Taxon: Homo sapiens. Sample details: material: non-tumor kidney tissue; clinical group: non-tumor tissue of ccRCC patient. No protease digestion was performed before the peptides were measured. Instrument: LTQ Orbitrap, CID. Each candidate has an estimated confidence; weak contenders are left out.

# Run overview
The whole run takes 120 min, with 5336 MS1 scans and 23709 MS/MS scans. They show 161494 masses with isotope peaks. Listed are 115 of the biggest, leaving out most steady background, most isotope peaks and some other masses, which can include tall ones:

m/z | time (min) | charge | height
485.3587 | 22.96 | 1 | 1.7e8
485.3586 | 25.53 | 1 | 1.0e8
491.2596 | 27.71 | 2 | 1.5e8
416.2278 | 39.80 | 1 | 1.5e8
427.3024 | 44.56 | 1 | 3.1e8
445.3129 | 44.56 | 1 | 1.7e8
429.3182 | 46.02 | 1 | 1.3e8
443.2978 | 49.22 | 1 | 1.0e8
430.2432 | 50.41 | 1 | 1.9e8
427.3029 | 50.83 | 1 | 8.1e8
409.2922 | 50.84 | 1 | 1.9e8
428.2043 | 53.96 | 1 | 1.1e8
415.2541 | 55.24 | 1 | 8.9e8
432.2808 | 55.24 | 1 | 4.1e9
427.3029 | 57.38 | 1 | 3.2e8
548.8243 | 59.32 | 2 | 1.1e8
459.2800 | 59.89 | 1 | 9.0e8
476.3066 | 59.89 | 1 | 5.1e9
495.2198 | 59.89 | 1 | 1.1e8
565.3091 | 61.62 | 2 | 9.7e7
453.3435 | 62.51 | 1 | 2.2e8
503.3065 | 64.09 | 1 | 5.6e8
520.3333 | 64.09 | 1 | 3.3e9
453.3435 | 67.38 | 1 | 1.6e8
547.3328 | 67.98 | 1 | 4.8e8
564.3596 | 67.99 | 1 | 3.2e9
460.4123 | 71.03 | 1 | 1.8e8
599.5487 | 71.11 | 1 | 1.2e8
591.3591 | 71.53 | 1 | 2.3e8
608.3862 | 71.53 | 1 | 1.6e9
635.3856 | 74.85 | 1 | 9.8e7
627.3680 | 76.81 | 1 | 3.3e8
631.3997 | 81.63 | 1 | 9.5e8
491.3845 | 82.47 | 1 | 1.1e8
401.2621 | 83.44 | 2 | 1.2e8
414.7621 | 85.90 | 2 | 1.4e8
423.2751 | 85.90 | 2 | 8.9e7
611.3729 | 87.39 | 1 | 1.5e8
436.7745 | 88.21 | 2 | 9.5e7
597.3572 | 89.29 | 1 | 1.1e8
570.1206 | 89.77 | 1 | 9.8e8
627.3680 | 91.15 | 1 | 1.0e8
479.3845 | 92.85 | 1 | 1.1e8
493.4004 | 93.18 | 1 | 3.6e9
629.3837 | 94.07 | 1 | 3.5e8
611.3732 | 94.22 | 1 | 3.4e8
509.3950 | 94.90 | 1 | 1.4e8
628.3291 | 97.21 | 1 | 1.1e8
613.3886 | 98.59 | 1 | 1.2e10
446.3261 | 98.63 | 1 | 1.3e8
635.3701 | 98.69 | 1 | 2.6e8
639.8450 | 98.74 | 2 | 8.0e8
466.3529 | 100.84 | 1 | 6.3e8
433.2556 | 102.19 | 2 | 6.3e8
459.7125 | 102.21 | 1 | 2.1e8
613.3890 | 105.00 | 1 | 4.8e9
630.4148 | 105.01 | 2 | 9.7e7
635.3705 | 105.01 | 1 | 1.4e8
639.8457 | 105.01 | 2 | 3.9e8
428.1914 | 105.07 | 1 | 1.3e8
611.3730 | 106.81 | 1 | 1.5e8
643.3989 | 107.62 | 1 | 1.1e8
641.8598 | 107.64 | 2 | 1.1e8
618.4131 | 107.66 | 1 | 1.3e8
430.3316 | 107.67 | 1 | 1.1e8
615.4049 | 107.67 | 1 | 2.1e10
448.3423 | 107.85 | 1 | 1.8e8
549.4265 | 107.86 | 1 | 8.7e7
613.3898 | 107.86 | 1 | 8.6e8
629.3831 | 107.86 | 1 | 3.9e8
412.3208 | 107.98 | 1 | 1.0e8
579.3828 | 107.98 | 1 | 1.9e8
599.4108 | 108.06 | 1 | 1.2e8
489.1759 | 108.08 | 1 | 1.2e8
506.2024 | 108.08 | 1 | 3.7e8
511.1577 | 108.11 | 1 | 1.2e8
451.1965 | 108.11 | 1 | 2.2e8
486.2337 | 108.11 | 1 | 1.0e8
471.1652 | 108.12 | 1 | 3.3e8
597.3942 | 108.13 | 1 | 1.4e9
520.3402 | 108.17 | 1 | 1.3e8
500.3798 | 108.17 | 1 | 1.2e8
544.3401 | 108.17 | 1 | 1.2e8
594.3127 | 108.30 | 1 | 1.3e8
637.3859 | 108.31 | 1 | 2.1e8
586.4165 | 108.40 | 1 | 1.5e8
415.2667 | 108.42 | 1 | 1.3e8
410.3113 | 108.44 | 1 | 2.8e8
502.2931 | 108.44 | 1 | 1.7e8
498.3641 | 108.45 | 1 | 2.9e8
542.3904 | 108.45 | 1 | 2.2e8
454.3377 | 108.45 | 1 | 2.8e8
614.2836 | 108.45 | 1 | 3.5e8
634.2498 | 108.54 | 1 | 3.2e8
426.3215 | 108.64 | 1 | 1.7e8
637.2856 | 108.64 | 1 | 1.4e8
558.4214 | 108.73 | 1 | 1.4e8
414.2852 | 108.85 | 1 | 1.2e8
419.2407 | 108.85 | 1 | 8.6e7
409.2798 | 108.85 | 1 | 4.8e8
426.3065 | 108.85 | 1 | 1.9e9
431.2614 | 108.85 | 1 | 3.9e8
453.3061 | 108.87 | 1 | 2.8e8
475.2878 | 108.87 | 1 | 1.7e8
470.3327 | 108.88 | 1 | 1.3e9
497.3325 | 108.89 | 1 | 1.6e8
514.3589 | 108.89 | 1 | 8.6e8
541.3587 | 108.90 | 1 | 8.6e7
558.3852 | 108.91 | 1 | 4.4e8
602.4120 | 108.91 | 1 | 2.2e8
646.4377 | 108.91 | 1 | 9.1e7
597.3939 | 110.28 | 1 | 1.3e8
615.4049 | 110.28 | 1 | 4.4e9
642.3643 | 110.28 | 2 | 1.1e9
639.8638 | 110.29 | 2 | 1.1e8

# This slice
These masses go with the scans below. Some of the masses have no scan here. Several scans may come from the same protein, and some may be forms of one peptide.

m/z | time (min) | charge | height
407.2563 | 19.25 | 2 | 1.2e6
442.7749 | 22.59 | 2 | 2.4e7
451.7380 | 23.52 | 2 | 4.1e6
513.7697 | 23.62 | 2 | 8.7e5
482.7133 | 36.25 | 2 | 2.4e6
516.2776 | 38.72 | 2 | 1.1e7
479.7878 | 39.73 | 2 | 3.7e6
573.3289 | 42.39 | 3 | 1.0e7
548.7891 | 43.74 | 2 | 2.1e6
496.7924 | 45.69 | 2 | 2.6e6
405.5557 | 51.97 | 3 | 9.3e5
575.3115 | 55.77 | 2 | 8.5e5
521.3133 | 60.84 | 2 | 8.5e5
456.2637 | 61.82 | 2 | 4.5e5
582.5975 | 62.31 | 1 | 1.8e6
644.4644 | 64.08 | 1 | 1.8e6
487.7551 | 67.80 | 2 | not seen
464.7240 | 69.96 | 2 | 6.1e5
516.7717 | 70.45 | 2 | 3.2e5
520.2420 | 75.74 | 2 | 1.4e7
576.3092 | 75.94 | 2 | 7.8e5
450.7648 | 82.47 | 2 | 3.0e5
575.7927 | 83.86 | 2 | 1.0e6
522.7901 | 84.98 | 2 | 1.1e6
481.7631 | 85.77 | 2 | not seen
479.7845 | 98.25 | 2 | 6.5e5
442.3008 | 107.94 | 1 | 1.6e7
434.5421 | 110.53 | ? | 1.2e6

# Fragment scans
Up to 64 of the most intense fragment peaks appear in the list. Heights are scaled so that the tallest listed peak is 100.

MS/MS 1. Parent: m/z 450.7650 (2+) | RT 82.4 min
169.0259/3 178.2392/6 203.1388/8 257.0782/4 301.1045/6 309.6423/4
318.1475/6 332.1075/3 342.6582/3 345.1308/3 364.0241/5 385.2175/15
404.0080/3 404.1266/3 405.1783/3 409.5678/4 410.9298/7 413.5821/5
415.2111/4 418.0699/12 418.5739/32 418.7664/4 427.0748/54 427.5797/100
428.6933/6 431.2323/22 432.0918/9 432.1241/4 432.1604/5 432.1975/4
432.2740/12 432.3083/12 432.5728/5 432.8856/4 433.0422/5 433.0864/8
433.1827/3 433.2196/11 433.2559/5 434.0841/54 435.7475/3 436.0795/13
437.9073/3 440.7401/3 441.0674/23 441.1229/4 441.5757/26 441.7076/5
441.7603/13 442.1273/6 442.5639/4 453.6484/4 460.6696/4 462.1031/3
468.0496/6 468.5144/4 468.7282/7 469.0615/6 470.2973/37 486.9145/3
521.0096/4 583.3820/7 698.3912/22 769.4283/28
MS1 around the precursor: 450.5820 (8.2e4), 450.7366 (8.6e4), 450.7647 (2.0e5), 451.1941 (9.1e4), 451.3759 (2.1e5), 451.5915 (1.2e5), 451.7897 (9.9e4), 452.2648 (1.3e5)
Peak assignments: y(2) (203.1388) | y(5) (470.2973) | y(6) (583.3820) | b(3) (318.1475) | b(4) (431.2323) | b(7) (698.3912) | b(8) (769.4283) | p-H2O(2+) (441.7603)
Possible identities:
#1 LTCLVPAAL (strong)
From: N-acetylaspartate synthetase (NAT8L, Q8N9F0)

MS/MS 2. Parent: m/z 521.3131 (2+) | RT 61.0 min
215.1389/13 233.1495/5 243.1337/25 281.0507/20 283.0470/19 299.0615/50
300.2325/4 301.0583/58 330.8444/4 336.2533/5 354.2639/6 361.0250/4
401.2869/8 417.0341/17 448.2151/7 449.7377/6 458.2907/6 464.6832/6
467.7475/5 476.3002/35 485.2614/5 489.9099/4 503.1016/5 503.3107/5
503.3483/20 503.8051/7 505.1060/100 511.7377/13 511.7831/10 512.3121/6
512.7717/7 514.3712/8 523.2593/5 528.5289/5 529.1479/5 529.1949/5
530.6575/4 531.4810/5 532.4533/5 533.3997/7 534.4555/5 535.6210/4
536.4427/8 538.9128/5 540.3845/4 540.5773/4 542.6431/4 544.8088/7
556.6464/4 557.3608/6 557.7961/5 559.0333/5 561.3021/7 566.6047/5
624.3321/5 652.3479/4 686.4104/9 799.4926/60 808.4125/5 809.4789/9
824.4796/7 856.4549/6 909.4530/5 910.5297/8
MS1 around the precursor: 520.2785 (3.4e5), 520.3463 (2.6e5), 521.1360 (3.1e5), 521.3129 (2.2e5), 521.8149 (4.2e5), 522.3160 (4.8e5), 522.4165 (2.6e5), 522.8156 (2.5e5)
Peak assignments: y(2) (233.1495) | y(5) (557.3608) | y(6) (686.4104) | y(7) (799.4926) | b(2) (243.1337) | b(4) (485.2614) | b(7) (809.4789) | b(8) (910.5297) | a(2) (215.1389) | p-H2O(2+) (512.3121)
Possible identities:
#1 IELEKPVTL (very strong)
From: Signal-transducing adaptor protein 1 (STAP1, Q9ULZ2)

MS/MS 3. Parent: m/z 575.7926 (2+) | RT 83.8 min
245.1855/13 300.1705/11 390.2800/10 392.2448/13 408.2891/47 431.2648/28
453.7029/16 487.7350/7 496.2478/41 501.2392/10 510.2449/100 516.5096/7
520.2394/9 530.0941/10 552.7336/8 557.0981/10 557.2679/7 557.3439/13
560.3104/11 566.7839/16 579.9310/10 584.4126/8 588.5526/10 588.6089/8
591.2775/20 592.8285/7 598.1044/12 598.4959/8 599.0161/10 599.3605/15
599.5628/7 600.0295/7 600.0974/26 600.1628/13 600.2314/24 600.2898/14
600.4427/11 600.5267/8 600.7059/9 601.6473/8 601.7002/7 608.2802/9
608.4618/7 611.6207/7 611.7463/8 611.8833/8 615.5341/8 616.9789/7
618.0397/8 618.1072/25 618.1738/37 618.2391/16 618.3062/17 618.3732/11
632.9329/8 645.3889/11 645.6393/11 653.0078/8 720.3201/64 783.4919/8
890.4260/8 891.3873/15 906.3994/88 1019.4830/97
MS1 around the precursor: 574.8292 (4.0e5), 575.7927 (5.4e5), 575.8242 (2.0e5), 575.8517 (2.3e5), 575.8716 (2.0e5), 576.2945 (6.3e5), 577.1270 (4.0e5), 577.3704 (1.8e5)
Peak assignments: y(2) (245.1855) | y(3) (431.2648) | y(4) (560.3104) | b(4) (520.2394) | b(5) (591.2775) | b(6) (720.3201) | b(7) (906.3994) | b(7)(2+) (453.7029) | b(8) (1019.4830) | b(8)(2+) (510.2449) | b(8)-H2O(2+) (501.2392) | p-H2O(2+) (566.7839) | internal WL (300.1705)
Possible identities:
#1 KEDFAEWLL (very strong)
From: Calcium uptake protein 2, mitochondrial (MICU2, Q8IYU8)

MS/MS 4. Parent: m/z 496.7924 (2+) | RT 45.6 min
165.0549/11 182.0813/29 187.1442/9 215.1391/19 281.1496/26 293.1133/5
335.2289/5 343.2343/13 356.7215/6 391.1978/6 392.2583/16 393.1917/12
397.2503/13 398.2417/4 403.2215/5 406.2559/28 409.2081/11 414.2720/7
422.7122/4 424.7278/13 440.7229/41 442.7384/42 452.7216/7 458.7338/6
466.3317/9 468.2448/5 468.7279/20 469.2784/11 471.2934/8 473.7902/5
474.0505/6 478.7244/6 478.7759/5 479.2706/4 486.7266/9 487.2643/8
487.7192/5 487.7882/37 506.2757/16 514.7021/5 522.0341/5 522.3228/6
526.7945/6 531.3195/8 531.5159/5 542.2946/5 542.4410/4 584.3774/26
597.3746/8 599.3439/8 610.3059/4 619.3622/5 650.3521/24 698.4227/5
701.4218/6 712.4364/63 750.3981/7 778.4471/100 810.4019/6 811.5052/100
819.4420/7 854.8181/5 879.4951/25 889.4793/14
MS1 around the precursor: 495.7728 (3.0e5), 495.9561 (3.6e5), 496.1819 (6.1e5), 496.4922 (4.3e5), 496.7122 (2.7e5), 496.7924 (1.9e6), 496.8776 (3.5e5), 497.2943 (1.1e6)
Peak assignments: y(1) (182.0813) | y(2) (281.1496) | y(3) (409.2081) | y(6) (650.3521) | y(7) (778.4471) | y(8) (879.4951) | b(2) (215.1391) | b(3) (343.2343) | b(4) (414.2720) | b(5) (471.2934) | b(6) (584.3774) | b(7) (712.4364) | b(7)(2+) (356.7215) | b(8) (811.5052) | b(8)(2+) (406.2559) | y(3)-H2O (391.1978) | a(2) (187.1442) | p-H2O(2+) (487.7882) | internal GLQV (398.2417)
Possible identities:
#1 ITKAGLQVY (very strong)
From: CD59 glycoprotein (CD59, P13987)
Probable second peptide in the scan: ATAELIMSR (2+), giving y(3) (393.1917) | y(4) (506.2757) | b(6) (599.3439) | y(5) (619.3622) | y(7) (819.4420)

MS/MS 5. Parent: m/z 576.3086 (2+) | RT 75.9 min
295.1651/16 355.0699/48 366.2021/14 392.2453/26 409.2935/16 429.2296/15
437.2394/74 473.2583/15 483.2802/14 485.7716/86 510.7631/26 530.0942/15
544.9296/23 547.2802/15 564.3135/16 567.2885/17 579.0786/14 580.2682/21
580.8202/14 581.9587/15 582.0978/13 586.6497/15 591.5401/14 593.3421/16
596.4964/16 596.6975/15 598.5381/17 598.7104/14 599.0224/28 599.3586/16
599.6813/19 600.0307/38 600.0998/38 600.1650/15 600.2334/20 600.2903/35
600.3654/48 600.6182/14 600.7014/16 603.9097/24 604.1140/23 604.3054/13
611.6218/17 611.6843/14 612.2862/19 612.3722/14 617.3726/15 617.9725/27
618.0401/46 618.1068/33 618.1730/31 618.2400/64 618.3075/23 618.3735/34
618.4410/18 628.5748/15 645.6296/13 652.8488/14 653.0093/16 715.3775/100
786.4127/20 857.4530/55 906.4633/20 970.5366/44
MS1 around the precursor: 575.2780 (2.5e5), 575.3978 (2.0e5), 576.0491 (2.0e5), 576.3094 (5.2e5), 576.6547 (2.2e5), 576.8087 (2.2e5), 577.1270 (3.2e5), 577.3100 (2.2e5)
Peak assignments: y(2) (295.1651) | y(3) (366.2021) | y(4) (437.2394) | b(6) (715.3775) | b(7) (786.4127) | b(8) (857.4530) | b(9) (970.5366)
Possible identities:
#1 IQNPYVAALY (strong)
From: Phospholipid phosphatase 3 (PLPP3, O14495)

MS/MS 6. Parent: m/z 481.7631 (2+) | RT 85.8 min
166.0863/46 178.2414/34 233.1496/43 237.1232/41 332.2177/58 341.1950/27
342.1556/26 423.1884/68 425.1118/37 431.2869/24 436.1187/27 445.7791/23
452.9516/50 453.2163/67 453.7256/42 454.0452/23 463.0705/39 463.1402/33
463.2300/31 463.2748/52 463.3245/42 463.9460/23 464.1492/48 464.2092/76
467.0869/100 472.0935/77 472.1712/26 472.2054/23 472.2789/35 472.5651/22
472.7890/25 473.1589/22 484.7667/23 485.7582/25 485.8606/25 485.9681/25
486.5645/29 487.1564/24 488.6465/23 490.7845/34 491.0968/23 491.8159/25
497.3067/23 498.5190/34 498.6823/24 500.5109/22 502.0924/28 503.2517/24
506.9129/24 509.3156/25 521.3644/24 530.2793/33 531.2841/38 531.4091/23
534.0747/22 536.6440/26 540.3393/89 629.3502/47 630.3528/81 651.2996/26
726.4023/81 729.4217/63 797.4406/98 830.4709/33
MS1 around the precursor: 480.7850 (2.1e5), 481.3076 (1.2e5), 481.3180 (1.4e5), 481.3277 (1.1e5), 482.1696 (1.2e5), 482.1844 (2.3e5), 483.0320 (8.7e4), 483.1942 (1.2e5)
Peak assignments: y(1) (166.0863) | y(2) (237.1232) | y(4) (423.1884) | y(6) (651.2996) | b(5) (540.3393) | b(7) (726.4023) | b(8) (797.4406)
Possible identities:
#1 VVIDLGEAF (very strong)
From: Actin-related protein 10 (ACTR10, Q9NZ32)

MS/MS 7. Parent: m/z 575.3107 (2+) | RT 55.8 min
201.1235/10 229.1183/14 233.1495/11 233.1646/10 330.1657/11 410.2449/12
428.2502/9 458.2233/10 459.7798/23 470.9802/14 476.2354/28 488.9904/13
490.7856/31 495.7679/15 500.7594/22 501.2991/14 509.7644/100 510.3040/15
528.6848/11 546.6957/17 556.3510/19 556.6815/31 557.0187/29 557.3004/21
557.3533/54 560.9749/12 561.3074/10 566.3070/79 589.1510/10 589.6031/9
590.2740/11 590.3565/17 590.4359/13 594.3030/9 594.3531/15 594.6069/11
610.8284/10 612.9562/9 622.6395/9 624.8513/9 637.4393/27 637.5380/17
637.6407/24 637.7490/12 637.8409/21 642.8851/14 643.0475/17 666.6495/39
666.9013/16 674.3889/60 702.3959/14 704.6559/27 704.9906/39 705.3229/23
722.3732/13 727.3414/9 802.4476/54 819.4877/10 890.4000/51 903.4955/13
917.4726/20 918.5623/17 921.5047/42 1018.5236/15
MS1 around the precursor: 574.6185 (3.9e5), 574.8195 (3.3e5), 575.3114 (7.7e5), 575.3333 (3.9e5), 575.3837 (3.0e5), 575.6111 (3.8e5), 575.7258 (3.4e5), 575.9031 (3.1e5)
Peak assignments: y(2) (233.1495) | y(4) (476.2354) | y(6) (722.3732) | y(8) (921.5047) | b(2) (229.1183) | b(4) (428.2502) | b(6) (674.3889) | b(7) (802.4476) | b(8) (917.4726) | b(9) (1018.5236) | b(9)(2+) (509.7644) | y(3)-H2O (330.1657) | y(4)-H2O (458.2233) | y(8)-H2O (903.4955) | b(9)-H2O(2+) (500.7594) | a(2) (201.1235) | p-H2O(2+) (566.3070)
Possible identities:
#1 VEAKFVQDTL (very strong)
From: Trafficking protein particle complex subunit 3 (TRAPPC3, O43617)

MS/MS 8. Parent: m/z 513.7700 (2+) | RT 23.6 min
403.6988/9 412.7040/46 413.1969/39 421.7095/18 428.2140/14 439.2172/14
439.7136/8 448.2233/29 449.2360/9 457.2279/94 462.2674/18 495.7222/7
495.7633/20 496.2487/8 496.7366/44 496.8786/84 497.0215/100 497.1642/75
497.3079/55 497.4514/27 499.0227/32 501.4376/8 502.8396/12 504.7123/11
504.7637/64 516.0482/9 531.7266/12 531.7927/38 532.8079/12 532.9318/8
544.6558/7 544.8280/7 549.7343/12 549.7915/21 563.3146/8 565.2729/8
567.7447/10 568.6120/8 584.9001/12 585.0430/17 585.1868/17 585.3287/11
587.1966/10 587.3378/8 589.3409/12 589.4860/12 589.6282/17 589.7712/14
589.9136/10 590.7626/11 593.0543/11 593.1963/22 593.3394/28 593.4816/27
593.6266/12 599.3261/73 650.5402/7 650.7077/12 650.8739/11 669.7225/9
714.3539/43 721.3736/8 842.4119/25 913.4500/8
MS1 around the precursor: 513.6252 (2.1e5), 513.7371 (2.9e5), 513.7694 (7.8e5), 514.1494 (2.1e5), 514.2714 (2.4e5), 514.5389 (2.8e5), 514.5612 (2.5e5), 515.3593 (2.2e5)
Peak assignments: y(4) (462.2674) | y(5) (599.3261) | y(6) (714.3539) | y(7) (842.4119) | y(7)(2+) (421.7095) | y(8) (913.4500) | y(8)(2+) (457.2279) | b(4) (428.2140) | b(5) (565.2729) | b(6) (721.3736) | b(8)(2+) (448.2233) | y(7)-H2O(2+) (412.7040) | y(7)-NH3(2+) (413.1969) | b(8)-H2O(2+) (439.2172) | b(8)-NH3(2+) (439.7136) | p-H2O(2+) (504.7637)
Possible identities:
#1 IAQDHRSSL (very strong)
From: Rho guanine nucleotide exchange factor 10 (ARHGEF10, O15013)

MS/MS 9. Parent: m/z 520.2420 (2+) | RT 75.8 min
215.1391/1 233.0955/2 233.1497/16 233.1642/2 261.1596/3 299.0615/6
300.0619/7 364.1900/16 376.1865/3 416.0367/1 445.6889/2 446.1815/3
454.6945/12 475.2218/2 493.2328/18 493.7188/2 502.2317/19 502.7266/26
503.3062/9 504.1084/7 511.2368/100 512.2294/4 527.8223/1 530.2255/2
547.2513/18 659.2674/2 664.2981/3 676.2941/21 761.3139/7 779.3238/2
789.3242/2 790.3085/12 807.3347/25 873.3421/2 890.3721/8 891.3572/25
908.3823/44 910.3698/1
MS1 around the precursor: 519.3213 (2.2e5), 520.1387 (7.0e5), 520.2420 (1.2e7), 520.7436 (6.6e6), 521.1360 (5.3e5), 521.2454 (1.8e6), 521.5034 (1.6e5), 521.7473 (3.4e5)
Peak assignments: y(2) (233.1497) | y(3) (364.1900) | y(4) (493.2328) | y(6) (664.2981) | y(7) (779.3238) | b(2) (261.1596) | b(3) (376.1865) | b(5) (547.2513) | b(6) (676.2941) | b(7) (807.3347) | b(8) (908.3823) | y(2)-H2O (215.1391) | y(4)-H2O (475.2218) | y(7)-H2O (761.3139) | b(5)-NH3 (530.2255) | b(6)-NH3 (659.2674) | b(7)-H2O (789.3242) | b(7)-NH3 (790.3085) | b(8)-H2O (890.3721) | b(8)-NH3 (891.3572) | a(2) (233.1642) | p-H2O(2+) (511.2368) | internal MT (233.0955)
Possible identities:
#1 FLDGNEMTL (very strong)
From: Chloride intracellular channel protein 4 (CLIC4, Q9Y696)

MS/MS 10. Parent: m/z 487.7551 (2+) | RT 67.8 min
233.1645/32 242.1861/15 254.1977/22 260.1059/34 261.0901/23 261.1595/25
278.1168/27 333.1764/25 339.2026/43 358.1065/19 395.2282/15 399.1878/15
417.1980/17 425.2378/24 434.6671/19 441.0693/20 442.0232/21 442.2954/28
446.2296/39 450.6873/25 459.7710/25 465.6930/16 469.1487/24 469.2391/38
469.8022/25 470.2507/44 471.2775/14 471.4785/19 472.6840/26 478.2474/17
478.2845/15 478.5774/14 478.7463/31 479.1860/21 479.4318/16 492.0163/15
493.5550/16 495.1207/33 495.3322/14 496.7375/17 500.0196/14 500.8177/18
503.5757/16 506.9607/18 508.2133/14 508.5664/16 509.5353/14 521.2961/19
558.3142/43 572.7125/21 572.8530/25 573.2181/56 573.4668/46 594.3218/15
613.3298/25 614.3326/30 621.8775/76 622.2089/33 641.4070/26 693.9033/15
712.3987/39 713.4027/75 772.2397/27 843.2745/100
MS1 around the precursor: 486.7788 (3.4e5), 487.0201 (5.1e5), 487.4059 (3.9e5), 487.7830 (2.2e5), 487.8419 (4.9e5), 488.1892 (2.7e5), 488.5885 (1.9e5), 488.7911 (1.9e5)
Peak assignments: -
Possible identities: no reliable match

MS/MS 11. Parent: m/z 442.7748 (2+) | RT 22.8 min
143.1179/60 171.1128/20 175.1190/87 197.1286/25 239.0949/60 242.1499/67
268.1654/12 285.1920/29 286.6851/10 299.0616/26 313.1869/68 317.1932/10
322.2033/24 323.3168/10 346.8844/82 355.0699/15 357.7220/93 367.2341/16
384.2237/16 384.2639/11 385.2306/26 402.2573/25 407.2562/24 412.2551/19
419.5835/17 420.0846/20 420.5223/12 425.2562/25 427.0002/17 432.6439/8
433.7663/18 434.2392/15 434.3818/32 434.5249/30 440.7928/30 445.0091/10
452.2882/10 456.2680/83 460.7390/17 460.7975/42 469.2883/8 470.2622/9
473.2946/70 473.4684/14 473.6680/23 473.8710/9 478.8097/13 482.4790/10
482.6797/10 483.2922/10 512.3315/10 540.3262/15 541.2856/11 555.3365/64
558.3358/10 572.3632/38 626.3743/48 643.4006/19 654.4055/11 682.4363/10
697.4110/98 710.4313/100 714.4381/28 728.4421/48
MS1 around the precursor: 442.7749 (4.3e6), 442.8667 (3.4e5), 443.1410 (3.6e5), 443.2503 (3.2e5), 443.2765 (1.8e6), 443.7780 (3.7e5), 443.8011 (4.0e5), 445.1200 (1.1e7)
Peak assignments: y(1) (175.1190) | y(3) (402.2573) | y(4) (473.2946) | y(5) (572.3632) | y(5)(2+) (286.6851) | y(6) (643.4006) | y(6)(2+) (322.2033) | y(7) (714.4381) | y(7)(2+) (357.7220) | y(8)(2+) (407.2562) | b(2) (171.1128) | b(3) (242.1499) | b(4) (313.1869) | b(5) (412.2551) | b(6) (483.2922) | b(8) (710.4313) | y(3)-NH3 (385.2306) | y(4)-NH3 (456.2680) | y(5)-NH3 (555.3365) | y(6)-NH3 (626.3743) | y(7)-NH3 (697.4110) | a(2) (143.1179) | a(4) (285.1920) | a(5) (384.2639) | a(8) (682.4363) | p-H2O(2+) (433.7663)
Possible identities:
#1 AVAAVAARR (very strong)
From: Neutral alpha-glucosidase AB (GANAB, Q14697)

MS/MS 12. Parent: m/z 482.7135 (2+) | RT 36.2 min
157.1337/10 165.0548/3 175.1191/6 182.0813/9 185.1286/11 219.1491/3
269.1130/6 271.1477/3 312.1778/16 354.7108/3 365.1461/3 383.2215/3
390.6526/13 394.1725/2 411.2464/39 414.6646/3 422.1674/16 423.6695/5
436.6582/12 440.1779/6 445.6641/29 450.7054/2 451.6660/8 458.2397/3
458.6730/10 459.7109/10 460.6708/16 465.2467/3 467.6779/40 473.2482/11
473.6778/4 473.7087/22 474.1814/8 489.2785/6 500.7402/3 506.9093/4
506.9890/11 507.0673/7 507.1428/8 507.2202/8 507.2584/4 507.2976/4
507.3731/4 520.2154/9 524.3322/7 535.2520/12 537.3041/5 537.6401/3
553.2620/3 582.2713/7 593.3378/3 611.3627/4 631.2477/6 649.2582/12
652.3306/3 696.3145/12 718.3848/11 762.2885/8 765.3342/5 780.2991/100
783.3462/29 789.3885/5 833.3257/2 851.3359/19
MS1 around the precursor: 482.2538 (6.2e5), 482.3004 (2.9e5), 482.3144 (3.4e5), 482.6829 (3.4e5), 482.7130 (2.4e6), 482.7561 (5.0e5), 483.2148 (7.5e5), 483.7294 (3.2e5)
Peak assignments: y(1) (182.0813) | y(2) (269.1130) | y(5) (520.2154) | y(6) (649.2582) | y(7) (780.2991) | y(7)(2+) (390.6526) | y(8) (851.3359) | b(2) (185.1286) | b(5) (582.2713) | b(7) (696.3145) | b(8) (783.3462) | y(4)-H2O (365.1461) | y(6)-H2O (631.2477) | y(7)-H2O (762.2885) | y(8)-H2O (833.3257) | b(8)-H2O (765.3342) | a(2) (157.1337) | p-H2O(2+) (473.7087)
Possible identities:
#1 LAMEHGGSY (very strong)
From: Plasmalemma vesicle-associated protein (PLVAP, Q9BX97)

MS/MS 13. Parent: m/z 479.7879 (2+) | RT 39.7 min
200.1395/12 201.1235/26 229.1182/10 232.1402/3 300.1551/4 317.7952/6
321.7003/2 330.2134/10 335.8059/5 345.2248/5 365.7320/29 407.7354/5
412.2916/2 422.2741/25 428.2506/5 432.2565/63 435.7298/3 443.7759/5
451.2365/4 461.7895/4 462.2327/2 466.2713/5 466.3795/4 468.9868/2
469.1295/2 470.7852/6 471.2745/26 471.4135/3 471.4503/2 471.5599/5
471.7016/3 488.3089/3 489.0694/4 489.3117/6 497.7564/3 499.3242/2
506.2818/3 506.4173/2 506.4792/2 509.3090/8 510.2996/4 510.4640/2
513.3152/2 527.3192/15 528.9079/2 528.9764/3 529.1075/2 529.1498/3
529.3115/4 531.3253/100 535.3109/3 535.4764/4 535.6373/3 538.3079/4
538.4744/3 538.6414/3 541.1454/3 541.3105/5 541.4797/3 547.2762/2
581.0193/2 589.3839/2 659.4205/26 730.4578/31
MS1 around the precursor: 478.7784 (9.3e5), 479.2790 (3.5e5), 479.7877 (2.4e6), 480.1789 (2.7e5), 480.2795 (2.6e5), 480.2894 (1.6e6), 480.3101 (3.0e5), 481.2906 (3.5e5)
Peak assignments: y(2) (232.1402) | y(3) (345.2248) | y(4) (432.2565) | y(5) (531.3253) | y(6) (659.4205) | y(6)(2+) (330.2134) | y(7) (730.4578) | y(7)(2+) (365.7320) | y(8)(2+) (422.2741) | b(2) (229.1182) | b(3) (300.1551) | b(4) (428.2506) | b(5) (527.3192) | y(5)-H2O (513.3152) | y(6)-NH3(2+) (321.7003) | b(5)-H2O (509.3090) | a(2) (201.1235) | a(5) (499.3242) | p-H2O(2+) (470.7852) | p-NH3(2+) (471.2745) | internal AK (200.1395) | internal IAKV (412.2916)
Possible identities:
#1 DIAKVSIGR (very strong)
From: Phospholipid phosphatase 3 (PLPP3, O14495)

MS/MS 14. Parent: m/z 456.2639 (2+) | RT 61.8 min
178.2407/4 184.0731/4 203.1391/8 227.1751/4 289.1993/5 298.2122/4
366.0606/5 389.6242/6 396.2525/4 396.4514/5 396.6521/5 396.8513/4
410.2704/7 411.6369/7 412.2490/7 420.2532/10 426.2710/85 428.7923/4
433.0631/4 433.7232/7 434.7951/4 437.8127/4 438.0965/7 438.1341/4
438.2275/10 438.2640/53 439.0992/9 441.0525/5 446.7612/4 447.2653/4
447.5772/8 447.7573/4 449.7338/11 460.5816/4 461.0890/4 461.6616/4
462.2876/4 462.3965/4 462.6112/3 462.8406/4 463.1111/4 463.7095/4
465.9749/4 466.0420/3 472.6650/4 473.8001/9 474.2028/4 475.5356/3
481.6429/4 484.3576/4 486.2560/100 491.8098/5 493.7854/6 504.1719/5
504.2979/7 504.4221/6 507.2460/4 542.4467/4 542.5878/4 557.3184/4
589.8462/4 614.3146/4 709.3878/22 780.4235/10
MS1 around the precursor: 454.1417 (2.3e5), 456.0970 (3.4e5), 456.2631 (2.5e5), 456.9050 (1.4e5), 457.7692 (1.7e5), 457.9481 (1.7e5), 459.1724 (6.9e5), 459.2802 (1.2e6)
Peak assignments: y(2) (203.1391) | y(5) (486.2560) | y(6) (614.3146) | b(2) (227.1751) | b(3) (298.2122) | b(4) (426.2710) | b(7) (709.3878) | b(8) (780.4235)
Possible identities:
#1 LLAQPGEAL (very strong)
From: Telomeric repeat-binding factor 2-interacting protein 1 (TERF2IP, Q9NYB0)

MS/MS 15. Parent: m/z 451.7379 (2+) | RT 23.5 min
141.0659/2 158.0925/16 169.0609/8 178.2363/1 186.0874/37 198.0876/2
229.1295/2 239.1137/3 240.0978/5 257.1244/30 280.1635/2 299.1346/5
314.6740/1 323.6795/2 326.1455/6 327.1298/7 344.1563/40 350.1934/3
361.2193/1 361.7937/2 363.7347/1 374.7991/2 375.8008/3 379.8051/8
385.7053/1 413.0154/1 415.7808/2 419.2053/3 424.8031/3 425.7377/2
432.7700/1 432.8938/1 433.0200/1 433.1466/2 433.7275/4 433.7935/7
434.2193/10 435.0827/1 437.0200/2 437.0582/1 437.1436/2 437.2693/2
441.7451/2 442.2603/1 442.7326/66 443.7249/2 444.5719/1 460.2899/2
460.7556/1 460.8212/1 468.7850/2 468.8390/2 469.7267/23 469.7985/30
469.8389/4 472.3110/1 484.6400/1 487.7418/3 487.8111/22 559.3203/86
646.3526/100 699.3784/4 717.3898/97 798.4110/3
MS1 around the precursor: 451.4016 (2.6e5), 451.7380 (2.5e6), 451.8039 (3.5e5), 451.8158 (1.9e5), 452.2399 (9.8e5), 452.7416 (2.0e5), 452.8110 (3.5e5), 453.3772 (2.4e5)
Peak assignments: y(3) (361.2193) | y(5) (559.3203) | y(5)(2+) (280.1635) | y(6) (646.3526) | y(6)(2+) (323.6795) | y(7) (717.3898) | b(2) (186.0874) | b(3) (257.1244) | b(4) (344.1563) | y(6)-H2O(2+) (314.6740) | y(7)-H2O (699.3784) | y(7)-H2O(2+) (350.1934) | b(2)-NH3 (169.0609) | b(3)-H2O (239.1137) | b(3)-NH3 (240.0978) | b(4)-H2O (326.1455) | b(4)-NH3 (327.1298) | a(2) (158.0925) | a(3) (229.1295) | p-H2O(2+) (442.7326)
Possible identities:
#1 NAASPTSVR (very strong)
From: Sideroflexin-2 (SFXN2, Q96NB2)

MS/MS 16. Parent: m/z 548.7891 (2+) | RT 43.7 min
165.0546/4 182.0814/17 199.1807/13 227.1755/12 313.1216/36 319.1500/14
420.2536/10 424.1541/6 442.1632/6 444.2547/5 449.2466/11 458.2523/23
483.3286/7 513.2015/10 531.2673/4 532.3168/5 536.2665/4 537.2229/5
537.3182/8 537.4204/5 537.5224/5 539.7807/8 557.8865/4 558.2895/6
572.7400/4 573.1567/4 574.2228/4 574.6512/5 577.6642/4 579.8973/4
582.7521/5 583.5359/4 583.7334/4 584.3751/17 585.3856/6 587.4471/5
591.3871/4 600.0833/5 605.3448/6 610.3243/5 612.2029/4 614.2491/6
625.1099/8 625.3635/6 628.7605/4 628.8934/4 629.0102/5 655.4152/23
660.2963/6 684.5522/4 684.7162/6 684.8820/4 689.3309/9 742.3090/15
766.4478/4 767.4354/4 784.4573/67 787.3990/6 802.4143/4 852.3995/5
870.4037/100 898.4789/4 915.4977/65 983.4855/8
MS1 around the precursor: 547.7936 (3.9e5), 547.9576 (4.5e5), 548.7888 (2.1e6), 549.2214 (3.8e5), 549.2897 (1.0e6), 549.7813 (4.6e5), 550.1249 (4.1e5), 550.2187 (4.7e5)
Peak assignments: y(1) (182.0814) | y(2) (313.1216) | y(3) (442.1632) | y(4) (513.2015) | y(5) (614.2491) | y(6) (742.3090) | y(7) (870.4037) | y(8) (983.4855) | b(2) (227.1755) | b(4) (483.3286) | b(5) (584.3751) | b(6) (655.4152) | b(7) (784.4573) | b(8) (915.4977) | b(8)(2+) (458.2523) | y(3)-H2O (424.1541) | y(7)-H2O (852.3995) | b(7)-H2O (766.4478) | b(7)-NH3 (767.4354) | b(8)-NH3 (898.4789) | b(8)-H2O(2+) (449.2466) | a(2) (199.1807) | p-H2O(2+) (539.7807)
Possible identities:
#1 ILKQTAEMY (very strong)
From: Nesprin-1 (SYNE1, Q8NF91)

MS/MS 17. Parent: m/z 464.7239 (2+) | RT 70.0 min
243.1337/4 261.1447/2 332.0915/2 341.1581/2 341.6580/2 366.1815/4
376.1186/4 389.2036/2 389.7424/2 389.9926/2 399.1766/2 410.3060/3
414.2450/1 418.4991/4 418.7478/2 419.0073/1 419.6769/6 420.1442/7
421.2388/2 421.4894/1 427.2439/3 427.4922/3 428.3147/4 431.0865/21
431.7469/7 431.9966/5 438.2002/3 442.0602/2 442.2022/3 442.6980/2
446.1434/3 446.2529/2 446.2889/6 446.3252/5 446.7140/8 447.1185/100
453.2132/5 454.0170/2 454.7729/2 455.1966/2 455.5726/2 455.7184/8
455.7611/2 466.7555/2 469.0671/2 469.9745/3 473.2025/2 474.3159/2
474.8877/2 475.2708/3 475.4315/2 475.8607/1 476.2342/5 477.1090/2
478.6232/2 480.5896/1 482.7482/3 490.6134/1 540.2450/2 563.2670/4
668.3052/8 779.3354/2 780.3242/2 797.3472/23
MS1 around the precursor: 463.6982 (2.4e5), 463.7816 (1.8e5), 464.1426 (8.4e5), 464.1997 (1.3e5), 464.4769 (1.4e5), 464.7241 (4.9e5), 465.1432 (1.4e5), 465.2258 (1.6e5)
Peak assignments: y(2) (261.1447) | y(3) (389.2036) | y(4) (476.2342) | y(5) (563.2670) | b(3) (366.1815) | b(4) (453.2132) | b(5) (540.2450) | b(6) (668.3052) | b(7) (797.3472) | y(2)-H2O (243.1337) | b(7)-H2O (779.3354) | b(7)-NH3 (780.3242) | p-H2O(2+) (455.7184)
Possible identities:
#1 FAFSSQEL (very strong)
From: mRNA decay activator protein ZFP36L1 (ZFP36L1, Q07352)

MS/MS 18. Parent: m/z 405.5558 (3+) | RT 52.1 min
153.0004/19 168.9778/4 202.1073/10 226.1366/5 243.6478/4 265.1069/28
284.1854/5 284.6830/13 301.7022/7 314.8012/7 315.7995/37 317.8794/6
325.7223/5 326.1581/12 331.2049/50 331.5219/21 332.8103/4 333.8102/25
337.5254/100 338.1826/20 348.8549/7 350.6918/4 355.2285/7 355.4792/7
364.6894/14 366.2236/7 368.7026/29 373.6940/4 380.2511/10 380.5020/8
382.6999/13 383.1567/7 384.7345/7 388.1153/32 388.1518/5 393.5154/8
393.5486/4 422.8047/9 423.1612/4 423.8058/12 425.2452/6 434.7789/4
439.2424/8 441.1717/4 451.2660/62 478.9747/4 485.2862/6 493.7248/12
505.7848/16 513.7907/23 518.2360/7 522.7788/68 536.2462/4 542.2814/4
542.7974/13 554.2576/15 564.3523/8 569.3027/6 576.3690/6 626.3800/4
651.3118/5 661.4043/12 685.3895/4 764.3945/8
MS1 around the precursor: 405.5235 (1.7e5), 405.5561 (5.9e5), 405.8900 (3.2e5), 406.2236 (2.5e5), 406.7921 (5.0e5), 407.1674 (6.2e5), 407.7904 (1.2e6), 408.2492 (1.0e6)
Peak assignments: y(2) (338.1826) | y(3) (451.2660) | y(3)(2+) (226.1366) | y(4) (564.3523) | y(5) (661.4043) | y(5)(2+) (331.2049) | y(8)(2+) (513.7907) | b(4) (441.1717) | b(5) (554.2576) | b(6) (651.3118) | b(6)(2+) (326.1581) | b(7) (764.3945) | b(7)(2+) (382.6999) | b(8)(2+) (439.2424) | b(4)-H2O (423.1612) | b(5)-H2O (536.2462) | b(7)-H2O(2+) (373.6940)
Possible identities:
#1 STDHIPILYR (very strong)
From: Glutamine--fructose-6-phosphate aminotransferase [isomerizing] 1 (GFPT1, Q06210)

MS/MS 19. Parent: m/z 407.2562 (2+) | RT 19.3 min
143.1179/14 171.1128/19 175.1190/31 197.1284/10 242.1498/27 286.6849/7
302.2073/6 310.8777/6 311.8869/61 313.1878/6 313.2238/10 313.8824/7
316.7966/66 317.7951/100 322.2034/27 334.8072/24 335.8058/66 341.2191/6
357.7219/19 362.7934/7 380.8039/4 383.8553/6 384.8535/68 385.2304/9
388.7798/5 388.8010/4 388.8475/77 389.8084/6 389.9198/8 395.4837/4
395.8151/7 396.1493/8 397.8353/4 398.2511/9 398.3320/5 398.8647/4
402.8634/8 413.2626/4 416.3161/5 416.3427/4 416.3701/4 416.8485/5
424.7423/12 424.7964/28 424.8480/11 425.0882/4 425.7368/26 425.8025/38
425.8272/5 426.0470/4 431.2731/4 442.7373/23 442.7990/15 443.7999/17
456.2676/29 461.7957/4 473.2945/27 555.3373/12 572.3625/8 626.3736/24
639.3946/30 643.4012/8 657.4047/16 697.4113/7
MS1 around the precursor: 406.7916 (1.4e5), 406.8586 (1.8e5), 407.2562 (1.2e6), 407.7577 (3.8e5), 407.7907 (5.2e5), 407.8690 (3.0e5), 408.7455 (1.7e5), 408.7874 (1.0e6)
Compared with scan 11, the neutral mass is about 71.04 Da lighter. Recurring here: scan 11's y(1), y(4), y(5), y(5)(2+), y(6), y(6)(2+) and y(7)(2+). Moved by the same mass: that scan's b(3) to 171.1128 (b(2) here), b(4) to 242.1498 (b(3) here), b(5) to 341.2191 (b(4) here), b(8) to 639.3946 (b(7) here).
Peak assignments: y(1) (175.1190) | y(4) (473.2945) | y(5) (572.3625) | y(5)(2+) (286.6849) | y(6) (643.4012) | y(6)(2+) (322.2034) | y(7)(2+) (357.7219) | b(2) (171.1128) | b(3) (242.1498) | b(4) (341.2191) | b(7) (639.3946) | y(3)-NH3 (385.2304) | y(4)-NH3 (456.2676) | y(5)-NH3 (555.3373) | y(6)-NH3 (626.3736) | y(7)-NH3 (697.4113) | a(2) (143.1179) | a(4) (313.2238) | p-H2O(2+) (398.2511) | internal AAVA (313.1878)
Possible identities:
#1 VAAVAARR (very strong)
From: Neutral alpha-glucosidase AB (GANAB, Q14697)

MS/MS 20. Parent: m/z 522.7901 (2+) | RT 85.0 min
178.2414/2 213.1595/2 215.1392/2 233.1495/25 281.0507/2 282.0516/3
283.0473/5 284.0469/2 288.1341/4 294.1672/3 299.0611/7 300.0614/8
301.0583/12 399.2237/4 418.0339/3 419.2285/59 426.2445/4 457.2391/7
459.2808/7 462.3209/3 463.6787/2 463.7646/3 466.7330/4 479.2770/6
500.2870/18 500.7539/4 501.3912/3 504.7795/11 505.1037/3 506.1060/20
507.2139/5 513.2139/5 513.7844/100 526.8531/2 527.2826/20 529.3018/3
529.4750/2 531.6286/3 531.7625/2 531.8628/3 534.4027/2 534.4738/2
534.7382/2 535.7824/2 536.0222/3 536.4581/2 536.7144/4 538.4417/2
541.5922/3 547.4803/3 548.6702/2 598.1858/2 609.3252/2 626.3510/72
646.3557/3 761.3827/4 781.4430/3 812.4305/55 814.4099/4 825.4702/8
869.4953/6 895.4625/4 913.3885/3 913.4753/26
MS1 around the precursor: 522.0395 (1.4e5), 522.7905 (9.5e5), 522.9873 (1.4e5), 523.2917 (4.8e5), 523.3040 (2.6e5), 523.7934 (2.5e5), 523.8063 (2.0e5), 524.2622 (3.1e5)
Peak assignments: y(2) (233.1495) | y(3) (419.2285) | y(5) (646.3557) | y(6) (761.3827) | b(2) (213.1595) | b(4) (399.2237) | b(5) (527.2826) | b(6) (626.3510) | b(7) (812.4305) | b(8) (913.4753) | y(2)-H2O (215.1392) | y(4)-H2O (500.2870) | y(7)-H2O (814.4099) | b(6)-NH3 (609.3252) | b(8)-H2O (895.4625) | p-H2O(2+) (513.7844) | internal WT (288.1341)
Possible identities:
#1 VLADQVWTL (very strong)
From: N-glycosylase/DNA lyase (OGG1, O15527)

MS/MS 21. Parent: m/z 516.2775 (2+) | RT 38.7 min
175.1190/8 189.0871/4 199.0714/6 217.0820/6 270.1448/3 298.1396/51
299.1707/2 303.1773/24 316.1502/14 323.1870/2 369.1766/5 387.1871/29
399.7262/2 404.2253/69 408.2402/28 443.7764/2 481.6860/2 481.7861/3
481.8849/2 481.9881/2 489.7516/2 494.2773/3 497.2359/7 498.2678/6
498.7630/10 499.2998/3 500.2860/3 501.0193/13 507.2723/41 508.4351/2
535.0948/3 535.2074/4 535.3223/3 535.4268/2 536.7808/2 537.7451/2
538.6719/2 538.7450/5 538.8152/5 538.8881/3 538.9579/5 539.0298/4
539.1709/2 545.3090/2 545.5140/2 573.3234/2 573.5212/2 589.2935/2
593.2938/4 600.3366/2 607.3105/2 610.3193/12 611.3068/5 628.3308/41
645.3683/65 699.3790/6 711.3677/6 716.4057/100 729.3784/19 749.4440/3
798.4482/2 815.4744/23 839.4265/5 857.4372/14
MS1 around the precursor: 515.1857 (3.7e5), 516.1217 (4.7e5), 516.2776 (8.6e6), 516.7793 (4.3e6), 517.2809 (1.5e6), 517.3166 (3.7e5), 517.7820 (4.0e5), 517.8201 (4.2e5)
Peak assignments: y(1) (175.1190) | y(2) (303.1773) | y(3) (404.2253) | y(5) (645.3683) | y(5)(2+) (323.1870) | y(6) (716.4057) | y(7) (815.4744) | y(7)(2+) (408.2402) | b(2) (217.0820) | b(3) (316.1502) | b(4) (387.1871) | b(6) (628.3308) | b(7) (729.3784) | b(8) (857.4372) | y(4)-H2O (499.2998) | y(4)-NH3 (500.2860) | y(6)-NH3 (699.3790) | y(7)-NH3 (798.4482) | y(7)-NH3(2+) (399.7262) | b(2)-H2O (199.0714) | b(3)-H2O (298.1396) | b(4)-H2O (369.1766) | b(5)-H2O (497.2359) | b(6)-H2O (610.3193) | b(6)-NH3 (611.3068) | b(7)-H2O (711.3677) | b(8)-H2O (839.4265) | a(2) (189.0871) | a(6) (600.3366) | p-H2O(2+) (507.2723) | internal VAQ (299.1707)
Possible identities:
#1 DTVAQITQR (very strong)
From: HLA class I histocompatibility antigen, alpha chain F (HLA-F, P30511)

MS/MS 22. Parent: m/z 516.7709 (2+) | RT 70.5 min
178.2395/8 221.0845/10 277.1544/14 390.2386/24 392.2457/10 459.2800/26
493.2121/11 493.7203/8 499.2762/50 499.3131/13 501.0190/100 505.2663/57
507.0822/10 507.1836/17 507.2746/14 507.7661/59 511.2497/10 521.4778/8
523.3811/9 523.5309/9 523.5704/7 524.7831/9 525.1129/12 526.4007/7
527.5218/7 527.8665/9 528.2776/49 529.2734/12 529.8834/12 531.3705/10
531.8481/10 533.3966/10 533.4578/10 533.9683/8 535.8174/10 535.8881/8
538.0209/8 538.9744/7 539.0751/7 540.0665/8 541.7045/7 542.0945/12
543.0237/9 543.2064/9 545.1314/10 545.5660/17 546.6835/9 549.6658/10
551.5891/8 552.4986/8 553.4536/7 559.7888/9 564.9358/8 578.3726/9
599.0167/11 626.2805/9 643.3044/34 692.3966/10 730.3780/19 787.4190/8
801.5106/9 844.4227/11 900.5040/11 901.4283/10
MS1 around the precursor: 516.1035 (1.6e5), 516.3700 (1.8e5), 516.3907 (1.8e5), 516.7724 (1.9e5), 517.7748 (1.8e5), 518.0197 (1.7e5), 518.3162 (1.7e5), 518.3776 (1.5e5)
Peak assignments: y(5) (528.2776) | y(6) (643.3044) | b(2) (277.1544) | b(3) (390.2386) | b(4) (505.2663) | b(6) (730.3780) | b(7) (844.4227) | y(5)-NH3 (511.2497) | y(6)-NH3 (626.2805) | p-H2O(2+) (507.7661)
Possible identities:
#1 YIIDPQNGL (very strong)
From: SNF-related serine/threonine-protein kinase (SNRK, Q9NRH2)

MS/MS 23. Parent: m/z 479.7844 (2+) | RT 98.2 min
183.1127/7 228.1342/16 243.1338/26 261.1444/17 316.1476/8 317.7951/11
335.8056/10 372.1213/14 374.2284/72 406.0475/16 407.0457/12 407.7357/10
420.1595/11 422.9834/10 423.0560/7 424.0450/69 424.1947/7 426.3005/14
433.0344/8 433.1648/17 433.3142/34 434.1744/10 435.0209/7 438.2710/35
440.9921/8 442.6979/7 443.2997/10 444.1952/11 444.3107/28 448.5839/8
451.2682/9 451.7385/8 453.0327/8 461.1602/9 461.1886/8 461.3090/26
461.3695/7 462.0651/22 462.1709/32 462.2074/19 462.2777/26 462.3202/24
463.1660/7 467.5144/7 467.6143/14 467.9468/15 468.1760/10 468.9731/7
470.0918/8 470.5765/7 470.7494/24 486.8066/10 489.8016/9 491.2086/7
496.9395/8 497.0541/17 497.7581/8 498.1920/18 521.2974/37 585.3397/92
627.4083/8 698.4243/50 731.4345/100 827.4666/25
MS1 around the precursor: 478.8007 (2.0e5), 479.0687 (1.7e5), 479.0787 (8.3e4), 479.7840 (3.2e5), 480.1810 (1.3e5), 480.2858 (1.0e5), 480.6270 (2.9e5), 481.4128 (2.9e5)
Peak assignments: y(2) (261.1444) | y(3) (374.2284) | y(4) (521.2974) | y(6) (731.4345) | b(3) (228.1342) | b(5) (438.2710) | b(6) (585.3397) | b(7) (698.4243) | b(8) (827.4666) | y(2)-H2O (243.1338)
Possible identities:
#1 GAVPIFIEL (very strong)
From: Importin subunit alpha-5 (KPNA1, P52294) (or a close relative)

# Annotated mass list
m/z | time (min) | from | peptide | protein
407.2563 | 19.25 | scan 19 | VAAVAARR | GANAB
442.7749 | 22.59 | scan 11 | AVAAVAARR | GANAB
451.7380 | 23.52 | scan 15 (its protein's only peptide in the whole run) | NAASPTSVR | SFXN2 (rests on one peptide)
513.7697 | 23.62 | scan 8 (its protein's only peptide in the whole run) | IAQDHRSSL | ARHGEF10 (rests on one peptide)
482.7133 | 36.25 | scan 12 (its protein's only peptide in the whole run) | LAMEHGGSY | PLVAP (rests on one peptide)
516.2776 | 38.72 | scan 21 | DTVAQITQR | HLA-F
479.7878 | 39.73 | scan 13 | DIAKVSIGR | PLPP3
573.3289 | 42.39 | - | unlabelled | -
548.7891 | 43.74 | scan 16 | ILKQTAEMY | SYNE1
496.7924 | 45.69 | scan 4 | ITKAGLQVY | CD59
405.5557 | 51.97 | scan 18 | STDHIPILYR | GFPT1
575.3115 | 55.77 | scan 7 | VEAKFVQDTL | TRAPPC3
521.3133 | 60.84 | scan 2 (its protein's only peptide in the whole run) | IELEKPVTL | STAP1 (rests on one peptide)
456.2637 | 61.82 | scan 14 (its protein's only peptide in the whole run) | LLAQPGEAL | TERF2IP (rests on one peptide)
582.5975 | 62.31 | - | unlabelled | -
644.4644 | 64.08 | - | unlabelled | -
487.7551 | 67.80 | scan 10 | unlabelled | -
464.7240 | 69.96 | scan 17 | FAFSSQEL | ZFP36L1
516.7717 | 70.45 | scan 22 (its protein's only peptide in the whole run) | YIIDPQNGL | SNRK (rests on one peptide)
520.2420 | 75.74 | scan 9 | FLDGNEMTL | CLIC4
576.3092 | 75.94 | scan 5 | IQNPYVAALY | PLPP3
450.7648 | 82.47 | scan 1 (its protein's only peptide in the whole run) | LTCLVPAAL | NAT8L (rests on one peptide)
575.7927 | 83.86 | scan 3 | KEDFAEWLL | MICU2
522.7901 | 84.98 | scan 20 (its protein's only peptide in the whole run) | VLADQVWTL | OGG1 (rests on one peptide)
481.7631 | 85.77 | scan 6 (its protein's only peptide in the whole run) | VVIDLGEAF | ACTR10 (rests on one peptide)
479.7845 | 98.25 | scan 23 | GAVPIFIEL | KPNA1 (or a close relative)
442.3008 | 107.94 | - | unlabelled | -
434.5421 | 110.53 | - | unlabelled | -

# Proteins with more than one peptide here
- Scans 5 and 13: 2 peptides of Phospholipid phosphatase 3 (PLPP3, O14495). These scans cover residues 118-127 and 145-153 of its 311 residues.
- Scans 11 and 19: 2 peptides of Neutral alpha-glucosidase AB (GANAB, Q14697). These scans cover residues 3-11 of its 944 residues.